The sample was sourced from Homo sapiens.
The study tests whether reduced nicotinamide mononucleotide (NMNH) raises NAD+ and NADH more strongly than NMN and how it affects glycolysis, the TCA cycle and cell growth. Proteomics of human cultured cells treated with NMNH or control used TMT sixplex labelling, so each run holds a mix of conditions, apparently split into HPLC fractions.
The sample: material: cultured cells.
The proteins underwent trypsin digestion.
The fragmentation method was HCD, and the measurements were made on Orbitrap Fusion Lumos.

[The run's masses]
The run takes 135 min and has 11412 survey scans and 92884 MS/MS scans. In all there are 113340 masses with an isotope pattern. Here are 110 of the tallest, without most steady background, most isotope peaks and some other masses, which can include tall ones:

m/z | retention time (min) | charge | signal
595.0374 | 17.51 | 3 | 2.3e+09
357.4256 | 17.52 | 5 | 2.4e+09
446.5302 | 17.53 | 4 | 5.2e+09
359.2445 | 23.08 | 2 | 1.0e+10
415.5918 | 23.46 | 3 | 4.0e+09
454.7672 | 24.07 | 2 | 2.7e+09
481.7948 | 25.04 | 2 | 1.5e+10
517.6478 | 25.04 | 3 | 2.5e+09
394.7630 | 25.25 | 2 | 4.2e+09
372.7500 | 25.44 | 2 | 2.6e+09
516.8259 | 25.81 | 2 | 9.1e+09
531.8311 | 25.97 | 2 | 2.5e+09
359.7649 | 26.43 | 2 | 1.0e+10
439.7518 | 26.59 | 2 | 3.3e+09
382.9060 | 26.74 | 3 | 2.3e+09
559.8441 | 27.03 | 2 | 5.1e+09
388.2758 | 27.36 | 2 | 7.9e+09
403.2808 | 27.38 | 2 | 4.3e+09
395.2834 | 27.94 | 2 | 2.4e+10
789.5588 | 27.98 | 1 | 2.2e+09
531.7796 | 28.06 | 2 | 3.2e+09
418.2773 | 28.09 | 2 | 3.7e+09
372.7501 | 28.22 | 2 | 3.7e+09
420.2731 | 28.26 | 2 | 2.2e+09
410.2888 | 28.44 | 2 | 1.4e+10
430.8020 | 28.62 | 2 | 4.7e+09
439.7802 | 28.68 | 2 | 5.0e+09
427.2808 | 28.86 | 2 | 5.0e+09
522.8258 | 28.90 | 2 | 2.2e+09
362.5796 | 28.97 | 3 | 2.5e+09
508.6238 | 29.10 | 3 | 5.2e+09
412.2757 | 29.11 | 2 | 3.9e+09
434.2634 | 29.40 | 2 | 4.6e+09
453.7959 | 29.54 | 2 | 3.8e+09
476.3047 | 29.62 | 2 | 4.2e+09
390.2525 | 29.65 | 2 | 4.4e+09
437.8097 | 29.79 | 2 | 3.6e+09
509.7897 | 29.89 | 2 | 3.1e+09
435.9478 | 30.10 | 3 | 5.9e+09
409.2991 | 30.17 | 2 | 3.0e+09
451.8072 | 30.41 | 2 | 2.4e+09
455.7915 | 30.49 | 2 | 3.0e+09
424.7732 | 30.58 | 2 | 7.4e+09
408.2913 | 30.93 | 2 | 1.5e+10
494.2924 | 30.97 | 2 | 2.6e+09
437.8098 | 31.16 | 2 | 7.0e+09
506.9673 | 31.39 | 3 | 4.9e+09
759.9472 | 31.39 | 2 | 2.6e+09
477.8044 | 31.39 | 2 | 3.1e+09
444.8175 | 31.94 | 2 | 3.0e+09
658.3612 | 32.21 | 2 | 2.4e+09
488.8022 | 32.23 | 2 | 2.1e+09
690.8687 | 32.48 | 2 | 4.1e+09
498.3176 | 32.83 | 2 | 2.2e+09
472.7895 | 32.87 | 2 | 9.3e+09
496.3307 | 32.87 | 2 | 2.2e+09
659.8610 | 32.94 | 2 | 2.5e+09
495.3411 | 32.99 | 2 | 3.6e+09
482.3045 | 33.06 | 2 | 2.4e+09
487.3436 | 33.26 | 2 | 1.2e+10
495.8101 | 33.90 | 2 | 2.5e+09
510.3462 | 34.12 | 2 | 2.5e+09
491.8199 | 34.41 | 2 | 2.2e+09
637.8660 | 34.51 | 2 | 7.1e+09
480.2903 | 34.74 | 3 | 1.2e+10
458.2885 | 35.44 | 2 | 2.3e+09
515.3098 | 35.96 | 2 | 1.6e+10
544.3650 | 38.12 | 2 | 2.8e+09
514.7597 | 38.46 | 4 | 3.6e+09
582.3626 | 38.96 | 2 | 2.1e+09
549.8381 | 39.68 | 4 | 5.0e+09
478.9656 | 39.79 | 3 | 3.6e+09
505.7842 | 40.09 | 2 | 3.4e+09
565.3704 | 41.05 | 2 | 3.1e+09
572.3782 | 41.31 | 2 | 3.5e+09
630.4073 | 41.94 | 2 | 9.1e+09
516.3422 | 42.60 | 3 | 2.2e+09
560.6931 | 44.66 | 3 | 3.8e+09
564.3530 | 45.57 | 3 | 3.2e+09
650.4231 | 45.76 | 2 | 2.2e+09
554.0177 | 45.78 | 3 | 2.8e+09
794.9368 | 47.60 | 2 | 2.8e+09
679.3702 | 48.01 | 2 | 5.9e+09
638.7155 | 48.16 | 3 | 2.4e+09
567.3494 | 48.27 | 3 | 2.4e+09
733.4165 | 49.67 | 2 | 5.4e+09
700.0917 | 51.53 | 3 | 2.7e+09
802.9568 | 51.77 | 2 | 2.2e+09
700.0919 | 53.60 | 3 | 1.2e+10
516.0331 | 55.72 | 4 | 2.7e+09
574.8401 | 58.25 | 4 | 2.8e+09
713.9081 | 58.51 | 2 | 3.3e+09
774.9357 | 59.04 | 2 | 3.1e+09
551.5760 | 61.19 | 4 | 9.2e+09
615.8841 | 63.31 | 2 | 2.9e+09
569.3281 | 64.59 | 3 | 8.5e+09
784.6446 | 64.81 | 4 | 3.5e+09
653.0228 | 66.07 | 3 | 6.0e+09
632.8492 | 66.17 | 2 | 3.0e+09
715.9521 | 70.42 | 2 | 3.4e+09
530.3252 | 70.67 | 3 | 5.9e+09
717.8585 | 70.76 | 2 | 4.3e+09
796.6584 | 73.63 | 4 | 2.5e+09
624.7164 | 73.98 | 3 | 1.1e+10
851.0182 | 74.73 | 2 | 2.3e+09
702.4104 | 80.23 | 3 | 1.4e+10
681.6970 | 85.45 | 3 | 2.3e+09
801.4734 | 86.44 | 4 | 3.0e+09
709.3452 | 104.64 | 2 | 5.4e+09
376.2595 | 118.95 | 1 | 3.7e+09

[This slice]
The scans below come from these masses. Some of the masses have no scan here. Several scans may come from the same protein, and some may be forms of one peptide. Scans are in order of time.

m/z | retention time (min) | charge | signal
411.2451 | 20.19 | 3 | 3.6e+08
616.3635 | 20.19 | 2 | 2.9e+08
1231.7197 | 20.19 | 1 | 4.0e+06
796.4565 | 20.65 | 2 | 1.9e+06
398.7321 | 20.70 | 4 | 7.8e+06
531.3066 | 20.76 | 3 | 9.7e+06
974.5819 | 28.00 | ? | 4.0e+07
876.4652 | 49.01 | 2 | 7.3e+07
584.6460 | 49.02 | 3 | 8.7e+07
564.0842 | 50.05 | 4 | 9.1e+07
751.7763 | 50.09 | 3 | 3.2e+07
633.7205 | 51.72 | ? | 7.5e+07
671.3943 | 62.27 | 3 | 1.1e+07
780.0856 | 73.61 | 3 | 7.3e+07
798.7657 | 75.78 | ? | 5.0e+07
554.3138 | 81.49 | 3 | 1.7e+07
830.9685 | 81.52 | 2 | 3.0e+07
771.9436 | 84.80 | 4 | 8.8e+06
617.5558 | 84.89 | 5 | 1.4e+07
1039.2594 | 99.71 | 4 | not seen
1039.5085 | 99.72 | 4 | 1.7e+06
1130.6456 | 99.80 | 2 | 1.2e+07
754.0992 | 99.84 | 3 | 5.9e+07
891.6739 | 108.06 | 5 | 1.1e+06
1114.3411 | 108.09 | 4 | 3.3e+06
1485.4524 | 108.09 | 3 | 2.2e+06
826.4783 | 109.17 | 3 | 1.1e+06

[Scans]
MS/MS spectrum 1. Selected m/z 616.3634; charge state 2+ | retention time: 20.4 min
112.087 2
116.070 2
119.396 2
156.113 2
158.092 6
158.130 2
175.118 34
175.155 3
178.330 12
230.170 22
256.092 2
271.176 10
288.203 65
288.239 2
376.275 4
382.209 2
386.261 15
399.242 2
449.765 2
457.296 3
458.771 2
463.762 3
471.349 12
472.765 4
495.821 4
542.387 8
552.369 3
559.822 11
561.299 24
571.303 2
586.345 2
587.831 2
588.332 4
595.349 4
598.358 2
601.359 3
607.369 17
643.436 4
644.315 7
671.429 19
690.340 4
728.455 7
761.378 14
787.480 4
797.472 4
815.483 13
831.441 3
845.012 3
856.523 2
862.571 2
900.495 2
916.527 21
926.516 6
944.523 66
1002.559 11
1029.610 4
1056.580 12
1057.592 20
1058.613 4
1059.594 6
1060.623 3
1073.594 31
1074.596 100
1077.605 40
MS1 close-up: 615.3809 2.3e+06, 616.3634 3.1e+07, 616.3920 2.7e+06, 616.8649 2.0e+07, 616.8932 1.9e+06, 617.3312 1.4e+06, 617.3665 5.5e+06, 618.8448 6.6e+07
Sequence: LK(+229.16)AEGSEIR (confidence 99%)
Source protein: Protein disulfide-isomerase (P4HB, P07237)
Fragment ions: 944.523: b7; 288.203: y2; 175.118: y1; 561.299: y5; 230.170: intact tag; 916.527: a7; 671.429: b4; 761.378: y7; 815.483: b6; 471.349: b2; 559.822: y8++; 271.176: y2-NH3; 542.387: b3; 728.455: b5; 926.516: b7-H2O; 158.092: y1-NH3; 643.436: a4; 472.765: b7++; 690.340: y6; 797.472: b6-H2O; 463.762: b7-H2O++; 112.087: imm R-NH3

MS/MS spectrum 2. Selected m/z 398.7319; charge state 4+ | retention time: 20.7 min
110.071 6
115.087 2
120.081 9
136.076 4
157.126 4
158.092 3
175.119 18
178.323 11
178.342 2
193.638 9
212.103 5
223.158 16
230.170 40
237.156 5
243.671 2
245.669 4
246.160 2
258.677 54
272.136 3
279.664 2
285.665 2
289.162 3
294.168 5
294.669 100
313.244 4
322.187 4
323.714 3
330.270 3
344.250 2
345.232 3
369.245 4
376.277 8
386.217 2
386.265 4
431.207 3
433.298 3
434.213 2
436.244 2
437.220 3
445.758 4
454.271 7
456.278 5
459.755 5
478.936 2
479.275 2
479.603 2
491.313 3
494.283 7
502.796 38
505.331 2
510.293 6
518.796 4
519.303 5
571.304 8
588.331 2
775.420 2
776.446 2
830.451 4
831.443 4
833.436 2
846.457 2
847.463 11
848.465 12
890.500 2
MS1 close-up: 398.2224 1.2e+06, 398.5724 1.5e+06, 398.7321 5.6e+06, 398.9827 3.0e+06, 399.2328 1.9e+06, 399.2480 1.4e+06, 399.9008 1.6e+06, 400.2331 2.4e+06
Sequence: (+229.16)-RSDPNFK(+229.16)NR (confidence 99%)
Source protein: Mitochondrial import receptor subunit TOM20 homolog (TOMM20, Q15388)
Fragment ions: 294.669: b3++; 230.170: intact tag; 502.796: y6++; 175.119: y1; 193.638: b1++; 120.081: imm F; 571.304: b3-NH3; 494.283: y6-NH3++; 454.271: y5++; 212.103: int(PN); 237.156: b2++; 456.278: b2-NH3; 445.758: y5-NH3++; 158.092: y1-NH3; 272.136: y2-NH3; 323.714: y3++; 289.162: y2; 285.665: b3-H2O++; 588.331: b3; 890.500: y5-NH3; 505.331: int(FK(+229.16))

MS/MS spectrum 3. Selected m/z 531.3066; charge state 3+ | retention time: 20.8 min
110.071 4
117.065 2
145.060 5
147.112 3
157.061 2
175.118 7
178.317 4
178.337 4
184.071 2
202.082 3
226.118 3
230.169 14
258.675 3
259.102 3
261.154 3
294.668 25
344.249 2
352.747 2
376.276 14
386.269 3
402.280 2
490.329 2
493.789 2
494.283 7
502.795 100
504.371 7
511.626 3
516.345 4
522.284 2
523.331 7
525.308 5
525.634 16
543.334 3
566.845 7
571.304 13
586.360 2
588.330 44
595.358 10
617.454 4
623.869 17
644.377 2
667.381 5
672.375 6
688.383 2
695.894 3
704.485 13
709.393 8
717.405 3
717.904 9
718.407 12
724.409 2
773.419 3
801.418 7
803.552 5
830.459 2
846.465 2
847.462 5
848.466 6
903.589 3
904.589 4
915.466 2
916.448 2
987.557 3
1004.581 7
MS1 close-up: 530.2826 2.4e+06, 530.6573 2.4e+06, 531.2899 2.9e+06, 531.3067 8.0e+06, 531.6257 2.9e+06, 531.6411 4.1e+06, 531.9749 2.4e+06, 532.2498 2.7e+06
Same neutral mass as scan 2, at another charge and at about the same time. Recurring here: scan 2's b3, b3++, y1 and y6++.
Sequence: (+229.16)-RSDPNFK(+229.16)NR (confidence 65%); none of these (confidence 35%)
Source protein: Mitochondrial import receptor subunit TOM20 homolog (TOMM20, Q15388), if the peptide is right
Fragment ions: 502.795: y6++; 588.330: b3; 294.668: b3++; 525.634: parent-NH3+++; 230.169: intact tag; 571.304: b3-NH3; 709.393: b8++; 1004.581: y6; 175.118: y1; 494.283: y6-NH3++; 525.308: parent-H2O+++; 667.381: b4-H2O; 386.269: b1; 987.557: y6-NH3

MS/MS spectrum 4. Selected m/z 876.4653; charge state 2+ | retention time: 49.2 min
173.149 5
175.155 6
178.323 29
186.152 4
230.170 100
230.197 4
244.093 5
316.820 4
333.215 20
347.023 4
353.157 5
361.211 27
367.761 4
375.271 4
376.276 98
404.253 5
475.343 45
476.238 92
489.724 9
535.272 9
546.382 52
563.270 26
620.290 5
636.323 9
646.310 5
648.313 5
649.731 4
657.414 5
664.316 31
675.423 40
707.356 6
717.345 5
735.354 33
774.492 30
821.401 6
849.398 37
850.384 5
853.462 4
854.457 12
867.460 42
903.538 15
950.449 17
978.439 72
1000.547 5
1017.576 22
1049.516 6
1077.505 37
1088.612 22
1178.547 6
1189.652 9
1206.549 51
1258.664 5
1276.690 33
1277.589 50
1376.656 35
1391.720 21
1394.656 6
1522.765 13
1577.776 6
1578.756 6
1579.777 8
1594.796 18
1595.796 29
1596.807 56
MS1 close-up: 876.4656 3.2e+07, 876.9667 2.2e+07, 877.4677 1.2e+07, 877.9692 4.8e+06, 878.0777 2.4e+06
Sequence: (+229.16)-MDSTANEVEAVK(+229.16) (confidence 99%)
Source protein: Protein disulfide-isomerase (P4HB, P07237)
Fragment ions: 230.170: intact tag; 376.276: y1; 476.238: b2; 978.439: b7; 546.382: y3; 1206.549: b9; 1277.589: b10; 475.343: y2; 867.460: parent-H2O++; 675.423: y4; 849.398: b6; 1077.505: b8; 1376.656: b11; 1276.690: y10; 735.354: b5; 664.316: b4; 774.492: y5; 361.211: b1; 563.270: b3; 1017.576: y7; 1088.612: y8; 1391.720: y11; 333.215: a1; 950.449: a7; 903.538: y6; 636.323: a4; 535.272: a3; 1189.652: y9; 1178.547: a9; 1049.516: a8; 707.356: a5; 821.401: a6; 244.093: int(NE); 646.310: b4-H2O; 1000.547: y7-NH3; 717.345: b5-H2O; 657.414: y4-H2O

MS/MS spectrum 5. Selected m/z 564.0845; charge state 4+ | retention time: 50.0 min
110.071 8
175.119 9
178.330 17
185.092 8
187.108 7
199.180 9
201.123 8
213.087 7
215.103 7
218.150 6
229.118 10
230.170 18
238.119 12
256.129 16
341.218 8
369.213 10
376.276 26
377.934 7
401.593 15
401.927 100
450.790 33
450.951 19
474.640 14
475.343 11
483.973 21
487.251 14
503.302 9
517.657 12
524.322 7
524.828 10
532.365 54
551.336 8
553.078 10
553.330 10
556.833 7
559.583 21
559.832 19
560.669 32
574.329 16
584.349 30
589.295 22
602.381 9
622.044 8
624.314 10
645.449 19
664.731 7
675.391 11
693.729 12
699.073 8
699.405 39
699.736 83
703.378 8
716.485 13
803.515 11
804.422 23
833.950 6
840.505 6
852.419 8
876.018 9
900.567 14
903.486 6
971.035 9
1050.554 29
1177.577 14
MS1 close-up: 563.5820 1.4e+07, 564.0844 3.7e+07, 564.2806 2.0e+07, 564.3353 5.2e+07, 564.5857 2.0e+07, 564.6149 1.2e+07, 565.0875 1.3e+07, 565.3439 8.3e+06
Sequence: (+229.16)-K(+229.16)SGK(+229.16)DFVTEALQSR (confidence 99%)
Source protein: Phosphomevalonate kinase (PMVK, Q15126)
Fragment ions: 401.927: b5+++; 560.669: b9+++; 584.349: b10+++; 1050.554: y9; 804.422: y7; 483.973: b7+++; 559.583: parent-H2O++++; 559.832: parent-NH3++++; 450.951: b6+++; 230.170: intact tag; 574.329: y5; 517.657: b8+++; 693.729: b13+++; 876.018: b10++; 503.302: y4; 602.381: b5++; 175.119: y1; 703.378: y6; 622.044: b11+++; 664.731: b12+++; 903.486: y8; 833.950: y13++; 840.505: b9++

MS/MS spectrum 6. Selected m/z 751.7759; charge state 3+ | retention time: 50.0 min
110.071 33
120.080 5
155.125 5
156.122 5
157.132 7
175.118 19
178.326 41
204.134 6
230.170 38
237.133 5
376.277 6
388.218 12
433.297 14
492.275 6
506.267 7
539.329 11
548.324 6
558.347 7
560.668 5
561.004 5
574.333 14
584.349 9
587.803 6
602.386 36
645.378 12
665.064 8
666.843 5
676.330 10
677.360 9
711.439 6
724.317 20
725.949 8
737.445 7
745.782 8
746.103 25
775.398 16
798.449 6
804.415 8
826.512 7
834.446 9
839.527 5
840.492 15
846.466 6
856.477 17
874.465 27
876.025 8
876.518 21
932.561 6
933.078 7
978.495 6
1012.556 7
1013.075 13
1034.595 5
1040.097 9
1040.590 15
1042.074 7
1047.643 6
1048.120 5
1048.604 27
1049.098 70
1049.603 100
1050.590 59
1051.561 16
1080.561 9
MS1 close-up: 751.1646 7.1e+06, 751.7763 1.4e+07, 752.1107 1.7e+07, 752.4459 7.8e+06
Same neutral mass as scan 5, at another charge and at about the same time. Shared peaks include scan 5's b5++, b9++, b10++, y1, y5 and y7.
Sequence: (+229.16)-K(+229.16)SGK(+229.16)DFVTEALQSR (confidence 90%)
Source protein: Phosphomevalonate kinase (PMVK, Q15126)
Fragment ions: 230.170: intact tag; 602.386: b5++; 746.103: parent-NH3+++; 175.118: y1; 840.492: b9++; 1040.590: b13++ isotope; 574.333: y5; 1040.097: b13++; 876.025: b10++; 745.782: parent-H2O+++; 804.415: y7; 932.561: b11++; 120.080: imm F

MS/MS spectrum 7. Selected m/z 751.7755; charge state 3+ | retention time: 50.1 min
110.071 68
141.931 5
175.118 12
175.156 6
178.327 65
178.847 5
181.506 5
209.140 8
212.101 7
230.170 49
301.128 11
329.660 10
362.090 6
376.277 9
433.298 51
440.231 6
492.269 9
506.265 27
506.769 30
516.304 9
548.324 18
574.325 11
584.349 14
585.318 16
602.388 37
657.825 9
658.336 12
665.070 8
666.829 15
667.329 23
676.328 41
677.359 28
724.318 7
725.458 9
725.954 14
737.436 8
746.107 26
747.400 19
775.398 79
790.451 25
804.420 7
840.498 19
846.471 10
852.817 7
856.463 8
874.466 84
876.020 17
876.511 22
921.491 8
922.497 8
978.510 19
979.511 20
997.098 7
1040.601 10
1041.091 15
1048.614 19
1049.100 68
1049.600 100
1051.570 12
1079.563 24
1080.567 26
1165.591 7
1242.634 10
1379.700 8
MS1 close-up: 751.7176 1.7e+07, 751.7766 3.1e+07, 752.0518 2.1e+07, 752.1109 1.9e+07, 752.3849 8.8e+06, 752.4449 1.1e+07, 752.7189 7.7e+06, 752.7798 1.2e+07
Same precursor as scan 6 and at about the same time. Recurring here: that scan's b5++, b9++, b10++, y1, y5 and y7.
Sequence: (+229.16)-K(+229.16)SGK(+229.16)DFVTEALQSR (confidence 90%)
Source protein: Phosphomevalonate kinase (PMVK, Q15126)
Fragment ions: 230.170: intact tag; 602.388: b5++; 746.107: parent-NH3+++; 790.451: y12++; 840.498: b9++; 876.020: b10++; 725.954: b7++ isotope; 175.118: y1; 574.325: y5; 725.458: b7++; 804.420: y7; 1165.591: y10

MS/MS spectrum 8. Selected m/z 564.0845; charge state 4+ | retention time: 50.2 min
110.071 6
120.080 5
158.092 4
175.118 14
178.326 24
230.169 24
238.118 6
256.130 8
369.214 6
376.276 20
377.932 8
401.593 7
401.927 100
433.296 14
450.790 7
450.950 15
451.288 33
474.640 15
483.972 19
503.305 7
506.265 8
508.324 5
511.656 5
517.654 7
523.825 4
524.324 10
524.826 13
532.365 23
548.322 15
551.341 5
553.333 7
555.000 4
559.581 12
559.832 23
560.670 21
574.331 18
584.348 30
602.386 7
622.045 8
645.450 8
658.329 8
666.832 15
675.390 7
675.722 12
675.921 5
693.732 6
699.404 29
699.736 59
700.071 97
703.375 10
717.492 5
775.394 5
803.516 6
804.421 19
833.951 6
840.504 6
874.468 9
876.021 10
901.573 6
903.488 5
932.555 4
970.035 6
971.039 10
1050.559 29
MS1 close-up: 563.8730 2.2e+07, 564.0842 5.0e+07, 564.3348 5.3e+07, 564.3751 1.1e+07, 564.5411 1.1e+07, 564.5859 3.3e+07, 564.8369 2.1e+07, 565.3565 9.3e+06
The same precursor as scan 5 and at about the same time. Shared peaks include scan 5's b11+++, y1, y5, y6, y7, y8, y9 and y13++.
Sequence: (+229.16)-K(+229.16)SGK(+229.16)DFVTEALQSR (confidence 99%)
Source protein: Phosphomevalonate kinase (PMVK, Q15126)
Fragment ions: 401.927: b5+++; 584.348: b10+++; 1050.559: y9; 230.169: intact tag; 559.832: parent-NH3++++; 560.670: b9+++; 804.421: y7; 483.972: b7+++; 574.331: y5; 450.950: b6+++; 175.118: y1; 559.581: parent-H2O++++; 703.375: y6; 876.021: b10++; 622.045: b11+++; 517.654: b8+++; 602.386: b5++; 833.951: y13++; 840.504: b9++; 903.488: y8; 675.921: b6++; 120.080: imm F; 158.092: y1-NH3; 932.555: b11++

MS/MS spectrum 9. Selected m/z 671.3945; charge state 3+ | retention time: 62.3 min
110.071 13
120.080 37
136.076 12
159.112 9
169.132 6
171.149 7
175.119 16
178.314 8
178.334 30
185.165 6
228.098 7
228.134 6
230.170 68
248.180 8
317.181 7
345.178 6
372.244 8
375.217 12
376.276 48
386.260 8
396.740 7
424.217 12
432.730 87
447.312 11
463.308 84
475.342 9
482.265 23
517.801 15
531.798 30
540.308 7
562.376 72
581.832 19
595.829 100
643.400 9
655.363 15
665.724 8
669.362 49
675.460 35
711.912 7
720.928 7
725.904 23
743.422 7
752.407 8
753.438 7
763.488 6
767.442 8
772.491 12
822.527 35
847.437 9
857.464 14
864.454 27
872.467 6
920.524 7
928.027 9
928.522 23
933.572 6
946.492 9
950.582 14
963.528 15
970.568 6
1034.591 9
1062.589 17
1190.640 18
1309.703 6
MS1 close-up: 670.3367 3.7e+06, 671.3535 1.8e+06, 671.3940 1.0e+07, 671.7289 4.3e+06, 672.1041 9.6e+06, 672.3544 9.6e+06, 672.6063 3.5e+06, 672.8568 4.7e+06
Sequence: (+229.16)-HRPEDVVQFLVSK(+229.16) (confidence 99%)
Source protein: HCLS1-binding protein 3 (HS1BP3, Q53T59)
Fragment ions: 595.829: b8++; 432.730: b5++; 463.308: y2; 562.376: y3; 230.170: intact tag; 669.362: b9++; 376.276: y1; 120.080: imm F; 675.460: y4; 822.527: y5; 531.798: b7++; 864.454: b5; 482.265: b6++; 725.904: b10++; 1190.640: b8; 1062.589: b7; 963.528: b6; 950.582: y6; 110.071: imm H; 424.217: b5-NH3++; 375.217: b4++; 1034.591: a7; 946.492: b6-NH3; 665.724: parent-NH3+++; 228.134: int(VQ)

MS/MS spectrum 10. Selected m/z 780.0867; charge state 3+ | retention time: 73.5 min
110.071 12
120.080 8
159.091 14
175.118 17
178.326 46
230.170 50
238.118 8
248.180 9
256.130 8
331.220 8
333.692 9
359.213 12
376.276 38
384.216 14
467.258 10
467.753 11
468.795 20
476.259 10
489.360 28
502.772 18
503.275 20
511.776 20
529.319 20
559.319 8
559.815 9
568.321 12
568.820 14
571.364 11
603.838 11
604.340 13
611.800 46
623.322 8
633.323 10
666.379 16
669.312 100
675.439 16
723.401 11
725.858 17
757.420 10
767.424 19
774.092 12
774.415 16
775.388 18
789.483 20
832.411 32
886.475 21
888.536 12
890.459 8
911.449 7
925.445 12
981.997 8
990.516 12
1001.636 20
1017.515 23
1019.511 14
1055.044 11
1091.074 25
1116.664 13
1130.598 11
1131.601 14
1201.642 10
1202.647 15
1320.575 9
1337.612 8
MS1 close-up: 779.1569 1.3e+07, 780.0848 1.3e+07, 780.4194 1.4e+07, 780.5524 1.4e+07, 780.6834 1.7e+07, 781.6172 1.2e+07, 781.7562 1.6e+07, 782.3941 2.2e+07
Sequence: (+229.16)-EYTAGREADDIVNWLK(+229.16) (confidence 99%)
Source protein: Protein disulfide-isomerase (P4HB, P07237)
Fragment ions: 669.312: b10++; 230.170: intact tag; 611.800: b9++; 376.276: y1; 832.411: b13++; 489.360: y2; 789.483: y4; 1001.636: y6; 775.388: b12++; 725.858: b11++; 675.439: y3; 774.415: parent-NH3+++; 159.091: imm W; 1116.664: y7; 359.213: b1; 925.445: b14++; 990.516: y15++; 623.322: b3; 331.220: a1; 981.997: b15++; 1337.612: b10; 890.459: b6-NH3

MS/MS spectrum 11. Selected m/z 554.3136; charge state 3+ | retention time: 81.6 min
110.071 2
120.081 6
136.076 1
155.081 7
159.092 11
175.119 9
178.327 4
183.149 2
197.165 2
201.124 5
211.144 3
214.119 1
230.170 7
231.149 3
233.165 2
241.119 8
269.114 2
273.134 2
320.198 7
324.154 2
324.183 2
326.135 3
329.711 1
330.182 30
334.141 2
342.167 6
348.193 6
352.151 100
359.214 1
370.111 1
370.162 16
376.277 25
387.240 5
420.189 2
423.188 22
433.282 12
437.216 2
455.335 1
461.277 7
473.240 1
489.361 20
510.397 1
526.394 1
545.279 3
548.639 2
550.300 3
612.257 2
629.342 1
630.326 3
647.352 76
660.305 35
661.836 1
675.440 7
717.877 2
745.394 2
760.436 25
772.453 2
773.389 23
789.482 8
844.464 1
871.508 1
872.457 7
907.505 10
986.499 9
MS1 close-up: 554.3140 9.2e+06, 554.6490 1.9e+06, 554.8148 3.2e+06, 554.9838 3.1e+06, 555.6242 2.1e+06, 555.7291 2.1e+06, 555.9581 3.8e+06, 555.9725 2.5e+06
Relative to scan 10, this peptide measures about 677.32 Da lighter. Shared peaks include that scan's b1, y1, y2, y3 and y4. Shifted by that mass: scan 10's b10 to 660.305 (b4 here).
Sequence: (+229.16)-EADDIVNWLK(+229.16) (confidence 99%)
Source protein: Protein disulfide-isomerase (P4HB, P07237)
Fragment ions: 660.305: b4; 376.277: y1; 773.389: b5; 489.361: y2; 159.092: imm W; 986.499: b7; 789.482: y4; 872.457: b6; 230.170: intact tag; 675.440: y3; 545.279: b3; 772.453: y4-NH3; 548.639: parent-NH3+++; 745.394: a5; 329.711: y3-NH3++; 844.464: a6; 359.214: b1

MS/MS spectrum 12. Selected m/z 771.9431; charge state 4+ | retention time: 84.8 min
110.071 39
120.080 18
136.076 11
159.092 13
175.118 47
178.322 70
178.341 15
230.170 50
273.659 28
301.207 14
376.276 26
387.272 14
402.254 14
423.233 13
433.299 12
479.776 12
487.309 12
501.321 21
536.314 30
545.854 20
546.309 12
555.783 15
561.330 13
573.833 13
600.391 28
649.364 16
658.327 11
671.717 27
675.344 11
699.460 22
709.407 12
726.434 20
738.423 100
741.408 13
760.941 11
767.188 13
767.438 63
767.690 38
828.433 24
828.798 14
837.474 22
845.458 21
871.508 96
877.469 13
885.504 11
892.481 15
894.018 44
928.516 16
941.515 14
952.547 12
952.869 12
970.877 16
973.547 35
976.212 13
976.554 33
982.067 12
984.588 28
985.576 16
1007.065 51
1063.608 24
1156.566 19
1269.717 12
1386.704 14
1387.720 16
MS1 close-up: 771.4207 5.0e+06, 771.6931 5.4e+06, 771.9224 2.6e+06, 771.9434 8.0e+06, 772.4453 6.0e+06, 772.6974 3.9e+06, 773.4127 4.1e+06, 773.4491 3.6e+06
Sequence: (+229.16)-ATVVVGDLHPLRDALPELLGLEAGSRR at M+1 (confidence 99%)
Source protein: Ribosome biogenesis protein SLX9 homolog (SLX9, Q9NSI2)
Fragment ions: 738.423: y20+++; 871.508: b7; 767.438: parent-NH3++++; 1007.065: b17++; 230.170: intact tag; 175.118: y1; 894.018: b15++; 110.071: imm H; 767.690: parent-NH3++++ isotope; 973.547: y18-NH3++; 536.314: y10++; 600.391: b4; 984.588: b8; 273.659: y5++; 671.717: b17+++; 1063.608: b18++; 828.433: y8-NH3; 699.460: b5; 837.474: b14++; 845.458: y8; 501.321: b3; 928.516: y26+++; 649.364: y12++; 941.515: y9-NH3; 402.254: b2; 301.207: b1; 828.798: y23+++; 561.330: b9++; 423.233: y8++; 767.188: parent-H2O++++; 546.309: y5; 709.407: b18+++; 479.776: y9++; 982.067: y18++; 1269.717: b22++; 658.327: y6-NH3; 675.344: y6; 885.504: b15-NH3++

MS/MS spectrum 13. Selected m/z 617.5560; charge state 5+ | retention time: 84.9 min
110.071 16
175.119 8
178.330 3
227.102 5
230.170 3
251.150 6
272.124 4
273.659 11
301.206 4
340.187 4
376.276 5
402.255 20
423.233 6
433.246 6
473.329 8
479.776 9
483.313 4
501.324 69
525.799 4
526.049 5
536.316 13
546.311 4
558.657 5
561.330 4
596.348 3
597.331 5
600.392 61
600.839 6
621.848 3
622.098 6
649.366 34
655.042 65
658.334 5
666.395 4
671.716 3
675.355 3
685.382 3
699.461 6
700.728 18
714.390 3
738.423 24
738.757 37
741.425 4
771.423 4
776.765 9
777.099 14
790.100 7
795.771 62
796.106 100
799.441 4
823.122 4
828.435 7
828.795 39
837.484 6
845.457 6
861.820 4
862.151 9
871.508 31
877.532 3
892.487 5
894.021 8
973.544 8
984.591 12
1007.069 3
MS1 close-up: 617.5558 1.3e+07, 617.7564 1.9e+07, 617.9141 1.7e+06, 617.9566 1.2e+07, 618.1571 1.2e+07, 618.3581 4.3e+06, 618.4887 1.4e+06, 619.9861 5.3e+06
Sequence: (+229.16)-ATVVVGDLHPLRDALPELLGLEAGSRR (confidence 99%)
Source protein: Ribosome biogenesis protein SLX9 homolog (SLX9, Q9NSI2)
Fragment ions: 796.106: y22+++ isotope; 501.324: b3; 655.042: y18+++; 795.771: y22+++; 600.392: b4; 828.795: y23+++; 738.757: y20+++ isotope; 649.366: y12++; 871.508: b7; 738.423: y20+++; 402.255: b2; 700.728: y19+++; 110.071: imm H; 777.099: y21+++ isotope; 536.316: y10++; 984.591: b8; 273.659: y5++; 479.776: y9++; 862.151: y24+++ isotope; 776.765: y21+++; 175.119: y1; 973.544: y18-NH3++; 473.329: a3; 894.021: b15++; 828.435: y8-NH3; 845.457: y8; 423.233: y8++; 433.246: y12+++; 837.484: b14++; 699.461: b5; 251.150: int(LH); 600.839: y11++; 227.102: int(PE); 558.657: b14+++; 666.395: b11++; 561.330: b9++; 861.820: y24+++; 483.313: b3-H2O; 301.206: b1; 272.124: int(VGD); 340.187: int(LPE); 741.425: y14++; 546.311: y5; 675.355: y6; 1007.069: b17++; 671.716: b17+++; 596.348: b15+++; 230.170: intact tag

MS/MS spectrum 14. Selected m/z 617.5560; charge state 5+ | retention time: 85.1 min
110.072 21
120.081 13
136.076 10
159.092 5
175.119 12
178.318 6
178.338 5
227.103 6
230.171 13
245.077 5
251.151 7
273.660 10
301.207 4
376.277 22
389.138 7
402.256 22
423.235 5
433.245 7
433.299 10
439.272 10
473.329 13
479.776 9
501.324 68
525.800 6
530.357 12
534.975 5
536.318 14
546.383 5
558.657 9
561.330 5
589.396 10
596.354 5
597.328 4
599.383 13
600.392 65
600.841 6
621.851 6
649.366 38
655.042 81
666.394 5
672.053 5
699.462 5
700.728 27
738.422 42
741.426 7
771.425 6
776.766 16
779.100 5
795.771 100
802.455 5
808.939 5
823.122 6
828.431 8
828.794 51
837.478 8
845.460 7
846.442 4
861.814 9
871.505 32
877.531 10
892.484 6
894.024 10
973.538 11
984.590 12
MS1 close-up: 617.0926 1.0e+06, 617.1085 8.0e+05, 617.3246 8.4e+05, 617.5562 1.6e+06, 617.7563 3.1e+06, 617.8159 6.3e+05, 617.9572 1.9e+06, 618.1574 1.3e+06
Same precursor as scan 13 and at about the same time. The peaks in common include scan 13's y14++, y18+++, y19+++, y20+++, y21+++, y22+++, y23+++ and y24+++.
Sequence: (+229.16)-ATVVVGDLHPLRDALPELLGLEAGSRR (confidence 99%)
Source protein: Ribosome biogenesis protein SLX9 homolog (SLX9, Q9NSI2)
Fragment ions: 795.771: y22+++; 655.042: y18+++; 501.324: b3; 600.392: b4; 828.794: y23+++; 738.422: y20+++; 649.366: y12++; 871.505: b7; 700.728: y19+++; 402.256: b2; 110.072: imm H; 776.766: y21+++; 536.318: y10++; 473.329: a3; 230.171: intact tag; 984.590: b8; 175.119: y1; 973.538: y18-NH3++; 273.660: y5++; 894.024: b15++; 558.657: b14+++; 479.776: y9++; 861.814: y24+++; 837.478: b14++; 828.431: y8-NH3; 433.245: y12+++; 741.426: y14++; 845.460: y8; 251.151: int(LH); 600.841: y11++; 227.103: int(PE); 699.462: b5; 423.235: y8++; 561.330: b9++; 596.354: b15+++; 666.394: b11++; 534.975: b13+++; 301.207: b1

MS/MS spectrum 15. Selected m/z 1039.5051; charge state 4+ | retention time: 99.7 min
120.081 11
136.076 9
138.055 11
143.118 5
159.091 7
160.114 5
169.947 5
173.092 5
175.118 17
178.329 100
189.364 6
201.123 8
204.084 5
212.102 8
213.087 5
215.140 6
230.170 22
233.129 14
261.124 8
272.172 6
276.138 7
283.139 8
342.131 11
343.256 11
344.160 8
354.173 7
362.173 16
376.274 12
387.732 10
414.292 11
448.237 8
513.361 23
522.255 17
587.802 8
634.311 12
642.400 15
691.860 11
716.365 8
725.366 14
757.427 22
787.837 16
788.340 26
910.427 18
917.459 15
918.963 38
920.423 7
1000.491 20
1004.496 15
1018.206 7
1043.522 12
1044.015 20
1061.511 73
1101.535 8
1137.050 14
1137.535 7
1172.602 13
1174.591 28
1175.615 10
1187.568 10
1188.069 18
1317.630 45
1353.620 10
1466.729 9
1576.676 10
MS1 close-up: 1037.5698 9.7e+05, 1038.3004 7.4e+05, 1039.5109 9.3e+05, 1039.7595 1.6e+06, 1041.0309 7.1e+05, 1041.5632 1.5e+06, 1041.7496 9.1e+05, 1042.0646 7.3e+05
Sequence: (+229.16)-AIVEDC(+57.02)SGIQFAPYTWSYPEIDK(+229.16)DFESSGLDR at M+1 (confidence 95%)
Source protein: Tubulin-specific chaperone C (TBCC, Q15814)
Fragment ions: 1061.511: b8; 1317.630: y20++; 918.963: y14++; 1174.591: b9; 513.361: b3; 230.170: intact tag; 757.427: b5; 1000.491: y15++; 1044.015: y16++; 1188.069: y18++ isotope; 910.427: y8; 175.118: y1; 362.173: int(PYT); 1004.496: b7; 642.400: b4; 917.459: b6; 233.129: int(PY-CO); 1137.050: y17++; 634.311: y6; 414.292: b2; 691.860: y10++; 120.081: imm F; 1187.568: y18++; 136.076: imm Y; 261.124: int(PY); 344.160: int(PYT-H2O); 159.091: imm W

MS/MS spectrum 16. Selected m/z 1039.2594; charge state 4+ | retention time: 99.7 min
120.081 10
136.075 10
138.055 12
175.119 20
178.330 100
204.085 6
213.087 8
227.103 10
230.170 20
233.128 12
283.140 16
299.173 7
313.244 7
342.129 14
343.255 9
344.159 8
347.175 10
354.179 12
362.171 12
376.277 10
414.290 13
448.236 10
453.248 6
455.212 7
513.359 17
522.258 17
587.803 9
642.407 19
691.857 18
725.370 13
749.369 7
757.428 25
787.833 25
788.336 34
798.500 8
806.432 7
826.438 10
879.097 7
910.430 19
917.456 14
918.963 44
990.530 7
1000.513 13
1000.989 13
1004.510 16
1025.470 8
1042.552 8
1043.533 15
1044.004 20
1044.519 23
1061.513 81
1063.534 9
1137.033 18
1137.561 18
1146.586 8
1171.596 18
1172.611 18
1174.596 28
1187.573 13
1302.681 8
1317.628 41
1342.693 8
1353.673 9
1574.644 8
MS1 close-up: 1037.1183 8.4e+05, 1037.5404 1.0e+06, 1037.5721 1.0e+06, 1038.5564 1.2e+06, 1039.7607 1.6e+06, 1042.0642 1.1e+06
Sequence: (+229.16)-AIVEDC(+57.02)SGIQFAPYTWSYPEIDK(+229.16)DFESSGLDR (confidence 98%)
Source protein: Tubulin-specific chaperone C (TBCC, Q15814)
Fragment ions: 1061.513: b8; 918.963: y14++; 1317.628: y20++; 1174.596: b9; 757.428: b5; 1044.004: y16++; 175.119: y1; 230.170: intact tag; 910.430: y8; 642.407: b4; 691.857: y10++; 1137.033: y17++; 513.359: b3; 917.456: b6; 414.290: b2; 1187.573: y18++; 362.171: int(PYT); 120.081: imm F; 227.103: int(PE); 136.075: imm Y; 344.159: int(PYT-H2O); 749.369: y11++; 299.173: int(GIQ); 455.212: int(PEID)

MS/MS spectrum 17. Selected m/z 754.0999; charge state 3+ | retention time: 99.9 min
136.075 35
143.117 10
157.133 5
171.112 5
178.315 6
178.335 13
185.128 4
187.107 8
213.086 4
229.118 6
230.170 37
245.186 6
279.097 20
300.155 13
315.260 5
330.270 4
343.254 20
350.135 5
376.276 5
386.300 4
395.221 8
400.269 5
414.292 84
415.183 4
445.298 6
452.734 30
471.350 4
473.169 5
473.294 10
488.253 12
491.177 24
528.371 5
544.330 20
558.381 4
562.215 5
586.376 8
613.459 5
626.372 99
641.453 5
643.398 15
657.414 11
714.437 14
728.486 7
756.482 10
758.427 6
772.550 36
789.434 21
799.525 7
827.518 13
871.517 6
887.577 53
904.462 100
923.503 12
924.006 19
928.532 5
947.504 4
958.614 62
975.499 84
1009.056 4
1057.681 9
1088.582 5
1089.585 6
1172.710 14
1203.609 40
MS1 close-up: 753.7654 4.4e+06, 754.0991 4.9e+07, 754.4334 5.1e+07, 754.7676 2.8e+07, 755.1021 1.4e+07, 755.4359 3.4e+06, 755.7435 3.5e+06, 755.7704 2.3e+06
Sequence: (+229.16)-LAPDYDALDVANK(+229.16)IGII at M+1 (confidence 90%)
Source protein: Large ribosomal subunit protein uL23 (RPL23A, P62750)
Fragment ions: 904.462: b6; 626.372: b4; 975.499: b7; 414.292: b2; 1203.609: b9; 230.170: intact tag; 772.550: y5; 136.075: imm Y; 491.177: int(PDYD); 789.434: b5; 343.254: b1; 279.097: int(DY); 924.006: y15++ isotope; 300.155: int(DAL); 923.503: y15++; 143.117: int(VA-CO); 245.186: y2; 229.118: int(LD); 1089.585: b8 isotope; 641.453: int(K(+229.16)IGI); 1088.582: b8; 315.260: a1; 157.133: int(AL-CO); 350.135: int(YDA); 562.215: int(PDYDA); 528.371: int(K(+229.16)IG); 171.112: int(VA); 185.128: int(AL); 947.504: a7; 471.350: int(K(+229.16)I); 415.183: int(DALD); 386.300: a2; 213.086: int(PD)

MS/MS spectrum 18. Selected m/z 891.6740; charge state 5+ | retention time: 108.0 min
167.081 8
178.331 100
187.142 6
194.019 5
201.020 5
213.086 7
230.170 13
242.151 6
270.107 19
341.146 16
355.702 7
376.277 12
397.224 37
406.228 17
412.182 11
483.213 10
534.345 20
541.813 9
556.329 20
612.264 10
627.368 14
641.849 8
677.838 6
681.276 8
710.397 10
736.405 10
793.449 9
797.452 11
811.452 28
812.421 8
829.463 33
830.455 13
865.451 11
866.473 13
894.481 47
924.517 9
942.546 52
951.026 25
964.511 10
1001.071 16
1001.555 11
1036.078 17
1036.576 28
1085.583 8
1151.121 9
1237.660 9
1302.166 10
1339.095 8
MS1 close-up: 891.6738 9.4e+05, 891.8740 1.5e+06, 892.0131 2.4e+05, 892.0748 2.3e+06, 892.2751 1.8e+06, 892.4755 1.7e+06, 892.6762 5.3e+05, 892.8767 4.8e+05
Sequence: (+229.16)-TGPAATTLPDGAAAESLVESSEVAVIGFFK(+229.16)DVESDSAK(+229.16) (confidence 90%)
Source protein: Protein disulfide-isomerase (P4HB, P07237)
Fragment ions: 942.546: b8; 894.481: y12++; 829.463: b7; 811.452: b7-H2O; 1036.576: y15++ isotope; 951.026: y13++; 534.345: y3; 556.329: b4; 270.107: int(PDG); 1036.078: y15++; 341.146: int(PDGA); 627.368: b5; 230.170: intact tag; 376.277: y1; 865.451: y6; 412.182: int(PDGAA); 736.405: y5; 964.511: y7; 213.086: int(PD)

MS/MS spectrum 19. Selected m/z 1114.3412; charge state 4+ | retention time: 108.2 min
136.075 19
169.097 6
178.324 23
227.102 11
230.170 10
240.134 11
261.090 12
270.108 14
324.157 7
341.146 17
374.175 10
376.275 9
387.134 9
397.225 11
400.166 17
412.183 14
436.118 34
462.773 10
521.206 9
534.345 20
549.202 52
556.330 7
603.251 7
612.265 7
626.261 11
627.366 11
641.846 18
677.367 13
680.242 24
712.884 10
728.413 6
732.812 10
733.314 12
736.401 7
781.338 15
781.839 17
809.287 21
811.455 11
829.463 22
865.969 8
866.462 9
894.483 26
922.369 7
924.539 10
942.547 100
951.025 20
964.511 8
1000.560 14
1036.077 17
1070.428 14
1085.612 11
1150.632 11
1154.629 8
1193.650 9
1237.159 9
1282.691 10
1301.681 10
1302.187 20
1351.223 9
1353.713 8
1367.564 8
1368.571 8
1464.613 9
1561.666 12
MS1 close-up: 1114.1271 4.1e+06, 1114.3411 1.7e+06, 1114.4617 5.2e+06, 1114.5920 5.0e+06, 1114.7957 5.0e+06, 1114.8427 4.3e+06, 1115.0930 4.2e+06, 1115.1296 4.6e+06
Same neutral mass as scan 18, at another charge and at about the same time. Recurring here: scan 18's b8, y1, y3, y5, y7, y12++, y13++ and y15++.
Sequence: (+229.16)-TGPAATTLPDGAAAESLVESSEVAVIGFFK(+229.16)DVESDSAK(+229.16) (confidence 99%)
Source protein: Protein disulfide-isomerase (P4HB, P07237)
Fragment ions: 942.547: b8; 894.483: y12++; 829.463: b7; 951.025: y13++; 1302.187: y20++ isotope; 534.345: y3; 1036.077: y15++; 341.146: int(PDGA); 412.183: int(PDGAA); 270.108: int(PDG); 1000.560: y14++; 240.134: int(PAA); 627.366: b5; 811.455: b7-H2O; 1085.612: y16++; 1301.681: y20++; 924.539: b8-H2O; 230.170: intact tag; 1282.691: b12; 1351.223: y21++; 1193.650: y18++; 376.275: y1; 1237.159: y19++; 1154.629: b10; 1353.713: b13; 964.511: y7; 865.969: y11++; 556.330: b4; 736.401: y5; 728.413: b6

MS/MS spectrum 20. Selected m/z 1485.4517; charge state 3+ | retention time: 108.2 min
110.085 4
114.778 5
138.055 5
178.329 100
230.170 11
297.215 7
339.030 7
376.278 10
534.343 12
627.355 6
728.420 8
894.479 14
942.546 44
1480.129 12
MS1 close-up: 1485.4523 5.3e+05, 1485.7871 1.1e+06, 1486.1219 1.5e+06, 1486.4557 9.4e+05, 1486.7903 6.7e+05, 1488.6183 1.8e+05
The same neutral mass as scan 18, in a different charge state and at about the same time. The peaks in common include that scan's b5, b8, y1, y3 and y12++.
Sequence: (+229.16)-TGPAATTLPDGAAAESLVESSEVAVIGFFK(+229.16)DVESDSAK(+229.16) (confidence 60%); none of these (confidence 40%)
Source protein: Protein disulfide-isomerase (P4HB, P07237), if the peptide is right
Fragment ions: 942.546: b8; 894.479: y12++; 534.343: y3; 230.170: intact tag; 376.278: y1; 728.420: b6; 627.355: b5

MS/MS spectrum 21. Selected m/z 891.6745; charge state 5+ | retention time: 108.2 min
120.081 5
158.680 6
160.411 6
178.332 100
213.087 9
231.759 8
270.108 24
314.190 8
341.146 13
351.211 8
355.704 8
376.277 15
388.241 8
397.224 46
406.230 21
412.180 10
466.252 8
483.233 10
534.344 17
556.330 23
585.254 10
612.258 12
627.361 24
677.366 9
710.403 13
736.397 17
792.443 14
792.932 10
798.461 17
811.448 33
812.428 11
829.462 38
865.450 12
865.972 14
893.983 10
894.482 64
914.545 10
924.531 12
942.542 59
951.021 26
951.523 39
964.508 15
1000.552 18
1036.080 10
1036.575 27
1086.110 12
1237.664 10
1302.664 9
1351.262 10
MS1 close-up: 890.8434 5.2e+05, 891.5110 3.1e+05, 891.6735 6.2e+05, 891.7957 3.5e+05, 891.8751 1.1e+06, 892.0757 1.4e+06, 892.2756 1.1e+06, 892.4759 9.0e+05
Same neutral mass as scan 19, in a different charge state and at about the same time. Recurring here: scan 19's y3, y5, y7, y11++, y12++, y13++, y14++ and y15++.
Sequence: (+229.16)-TGPAATTLPDGAAAESLVESSEVAVIGFFK(+229.16)DVESDSAK(+229.16) (confidence 90%)
Source protein: Protein disulfide-isomerase (P4HB, P07237)
Fragment ions: 894.482: y12++; 942.542: b8; 951.523: y13++ isotope; 829.462: b7; 811.448: b7-H2O; 951.021: y13++; 270.108: int(PDG); 627.361: b5; 556.330: b4; 1000.552: y14++; 736.397: y5; 534.344: y3; 964.508: y7; 376.277: y1; 792.443: y10++; 865.972: y11++; 341.146: int(PDGA); 710.403: b6-H2O; 865.450: y6; 924.531: b8-H2O; 412.180: int(PDGAA); 1036.080: y15++; 914.545: a8; 213.087: int(PD); 388.241: b2; 120.081: imm F

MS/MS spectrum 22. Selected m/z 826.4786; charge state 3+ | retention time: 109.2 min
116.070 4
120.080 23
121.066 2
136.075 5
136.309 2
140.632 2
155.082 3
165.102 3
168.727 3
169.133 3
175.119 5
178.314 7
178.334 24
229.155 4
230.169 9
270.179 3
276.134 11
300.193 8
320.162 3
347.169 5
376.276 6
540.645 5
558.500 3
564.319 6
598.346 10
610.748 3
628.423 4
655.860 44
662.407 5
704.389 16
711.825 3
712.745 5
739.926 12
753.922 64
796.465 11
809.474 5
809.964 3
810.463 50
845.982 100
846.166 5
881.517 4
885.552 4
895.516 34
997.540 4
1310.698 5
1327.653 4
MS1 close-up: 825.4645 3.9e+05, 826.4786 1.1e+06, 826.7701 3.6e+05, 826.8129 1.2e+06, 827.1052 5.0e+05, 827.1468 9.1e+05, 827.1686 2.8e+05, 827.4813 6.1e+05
Sequence: (+229.16)-SVLVVTTHEDPVIAVFQALLP (confidence 99%)
Source protein: GATOR1 complex protein NPRL3 (NPRL3, Q12980)
Fragment ions: 845.982: b14++; 753.922: b12++; 810.463: b13++; 655.860: b10++; 895.516: b15++; 120.080: imm F; 704.389: b11++; 276.134: int(FQ); 598.346: b9++; 230.169: intact tag; 300.193: int(VVT); 347.169: int(FQA); 628.423: b4; 116.070: y1; 229.155: y2

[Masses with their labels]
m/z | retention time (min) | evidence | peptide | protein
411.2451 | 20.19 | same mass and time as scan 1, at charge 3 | LK(+229.16)AEGSEIR | P4HB
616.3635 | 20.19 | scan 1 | LK(+229.16)AEGSEIR | P4HB
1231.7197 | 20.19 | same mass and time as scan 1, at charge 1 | LK(+229.16)AEGSEIR | P4HB
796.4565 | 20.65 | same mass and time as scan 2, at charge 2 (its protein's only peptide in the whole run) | (+229.16)-RSDPNFK(+229.16)NR | TOMM20 (rests on one peptide)
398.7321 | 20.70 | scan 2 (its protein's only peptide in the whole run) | (+229.16)-RSDPNFK(+229.16)NR | TOMM20 (rests on one peptide)
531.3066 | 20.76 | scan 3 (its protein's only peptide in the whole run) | (+229.16)-RSDPNFK(+229.16)NR (uncertain) | TOMM20, if the peptide is right (rests on one peptide)
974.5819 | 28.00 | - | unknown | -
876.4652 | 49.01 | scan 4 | (+229.16)-MDSTANEVEAVK(+229.16) | P4HB
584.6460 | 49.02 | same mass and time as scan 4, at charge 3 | (+229.16)-MDSTANEVEAVK(+229.16) | P4HB
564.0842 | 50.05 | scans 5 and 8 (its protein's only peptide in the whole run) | (+229.16)-K(+229.16)SGK(+229.16)DFVTEALQSR | PMVK (rests on one peptide)
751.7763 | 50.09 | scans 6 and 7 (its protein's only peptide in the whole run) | (+229.16)-K(+229.16)SGK(+229.16)DFVTEALQSR | PMVK (rests on one peptide)
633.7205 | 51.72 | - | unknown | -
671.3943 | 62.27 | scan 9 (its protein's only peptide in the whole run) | (+229.16)-HRPEDVVQFLVSK(+229.16) | HS1BP3 (rests on one peptide)
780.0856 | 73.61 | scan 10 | (+229.16)-EYTAGREADDIVNWLK(+229.16) | P4HB
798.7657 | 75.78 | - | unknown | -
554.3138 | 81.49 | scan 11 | (+229.16)-EADDIVNWLK(+229.16) | P4HB
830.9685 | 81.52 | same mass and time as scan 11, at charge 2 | (+229.16)-EADDIVNWLK(+229.16) | P4HB
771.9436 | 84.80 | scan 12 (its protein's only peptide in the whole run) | (+229.16)-ATVVVGDLHPLRDALPELLGLEAGSRR at M+1 | SLX9 (rests on one peptide)
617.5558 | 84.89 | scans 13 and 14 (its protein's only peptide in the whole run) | (+229.16)-ATVVVGDLHPLRDALPELLGLEAGSRR | SLX9 (rests on one peptide)
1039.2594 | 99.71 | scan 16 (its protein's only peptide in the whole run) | (+229.16)-AIVEDC(+57.02)SGIQFAPYTWSYPEIDK(+229.16)DFESSGLDR | TBCC (rests on one peptide)
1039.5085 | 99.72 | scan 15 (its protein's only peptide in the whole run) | (+229.16)-AIVEDC(+57.02)SGIQFAPYTWSYPEIDK(+229.16)DFESSGLDR at M+1 | TBCC (rests on one peptide)
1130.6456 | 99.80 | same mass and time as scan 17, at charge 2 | (+229.16)-LAPDYDALDVANK(+229.16)IGII at M+1 | RPL23A
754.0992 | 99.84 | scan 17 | (+229.16)-LAPDYDALDVANK(+229.16)IGII at M+1 | RPL23A
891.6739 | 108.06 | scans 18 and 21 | (+229.16)-TGPAATTLPDGAAAESLVESSEVAVIGFFK(+229.16)DVESDSAK(+229.16) | P4HB
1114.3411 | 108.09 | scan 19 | (+229.16)-TGPAATTLPDGAAAESLVESSEVAVIGFFK(+229.16)DVESDSAK(+229.16) | P4HB
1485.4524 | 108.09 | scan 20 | (+229.16)-TGPAATTLPDGAAAESLVESSEVAVIGFFK(+229.16)DVESDSAK(+229.16) (uncertain) | P4HB, if the peptide is right
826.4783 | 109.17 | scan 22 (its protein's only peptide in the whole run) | (+229.16)-SVLVVTTHEDPVIAVFQALLP | NPRL3 (rests on one peptide)

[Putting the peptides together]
- Scans 1, 4, 10, 11, 18, 19 and 21: 5 peptides of Protein disulfide-isomerase (P4HB, P07237). These scans cover residues 70-78, 115-130, 133-170 and 425-436 of its 508 residues. Scan 20 may belong here too.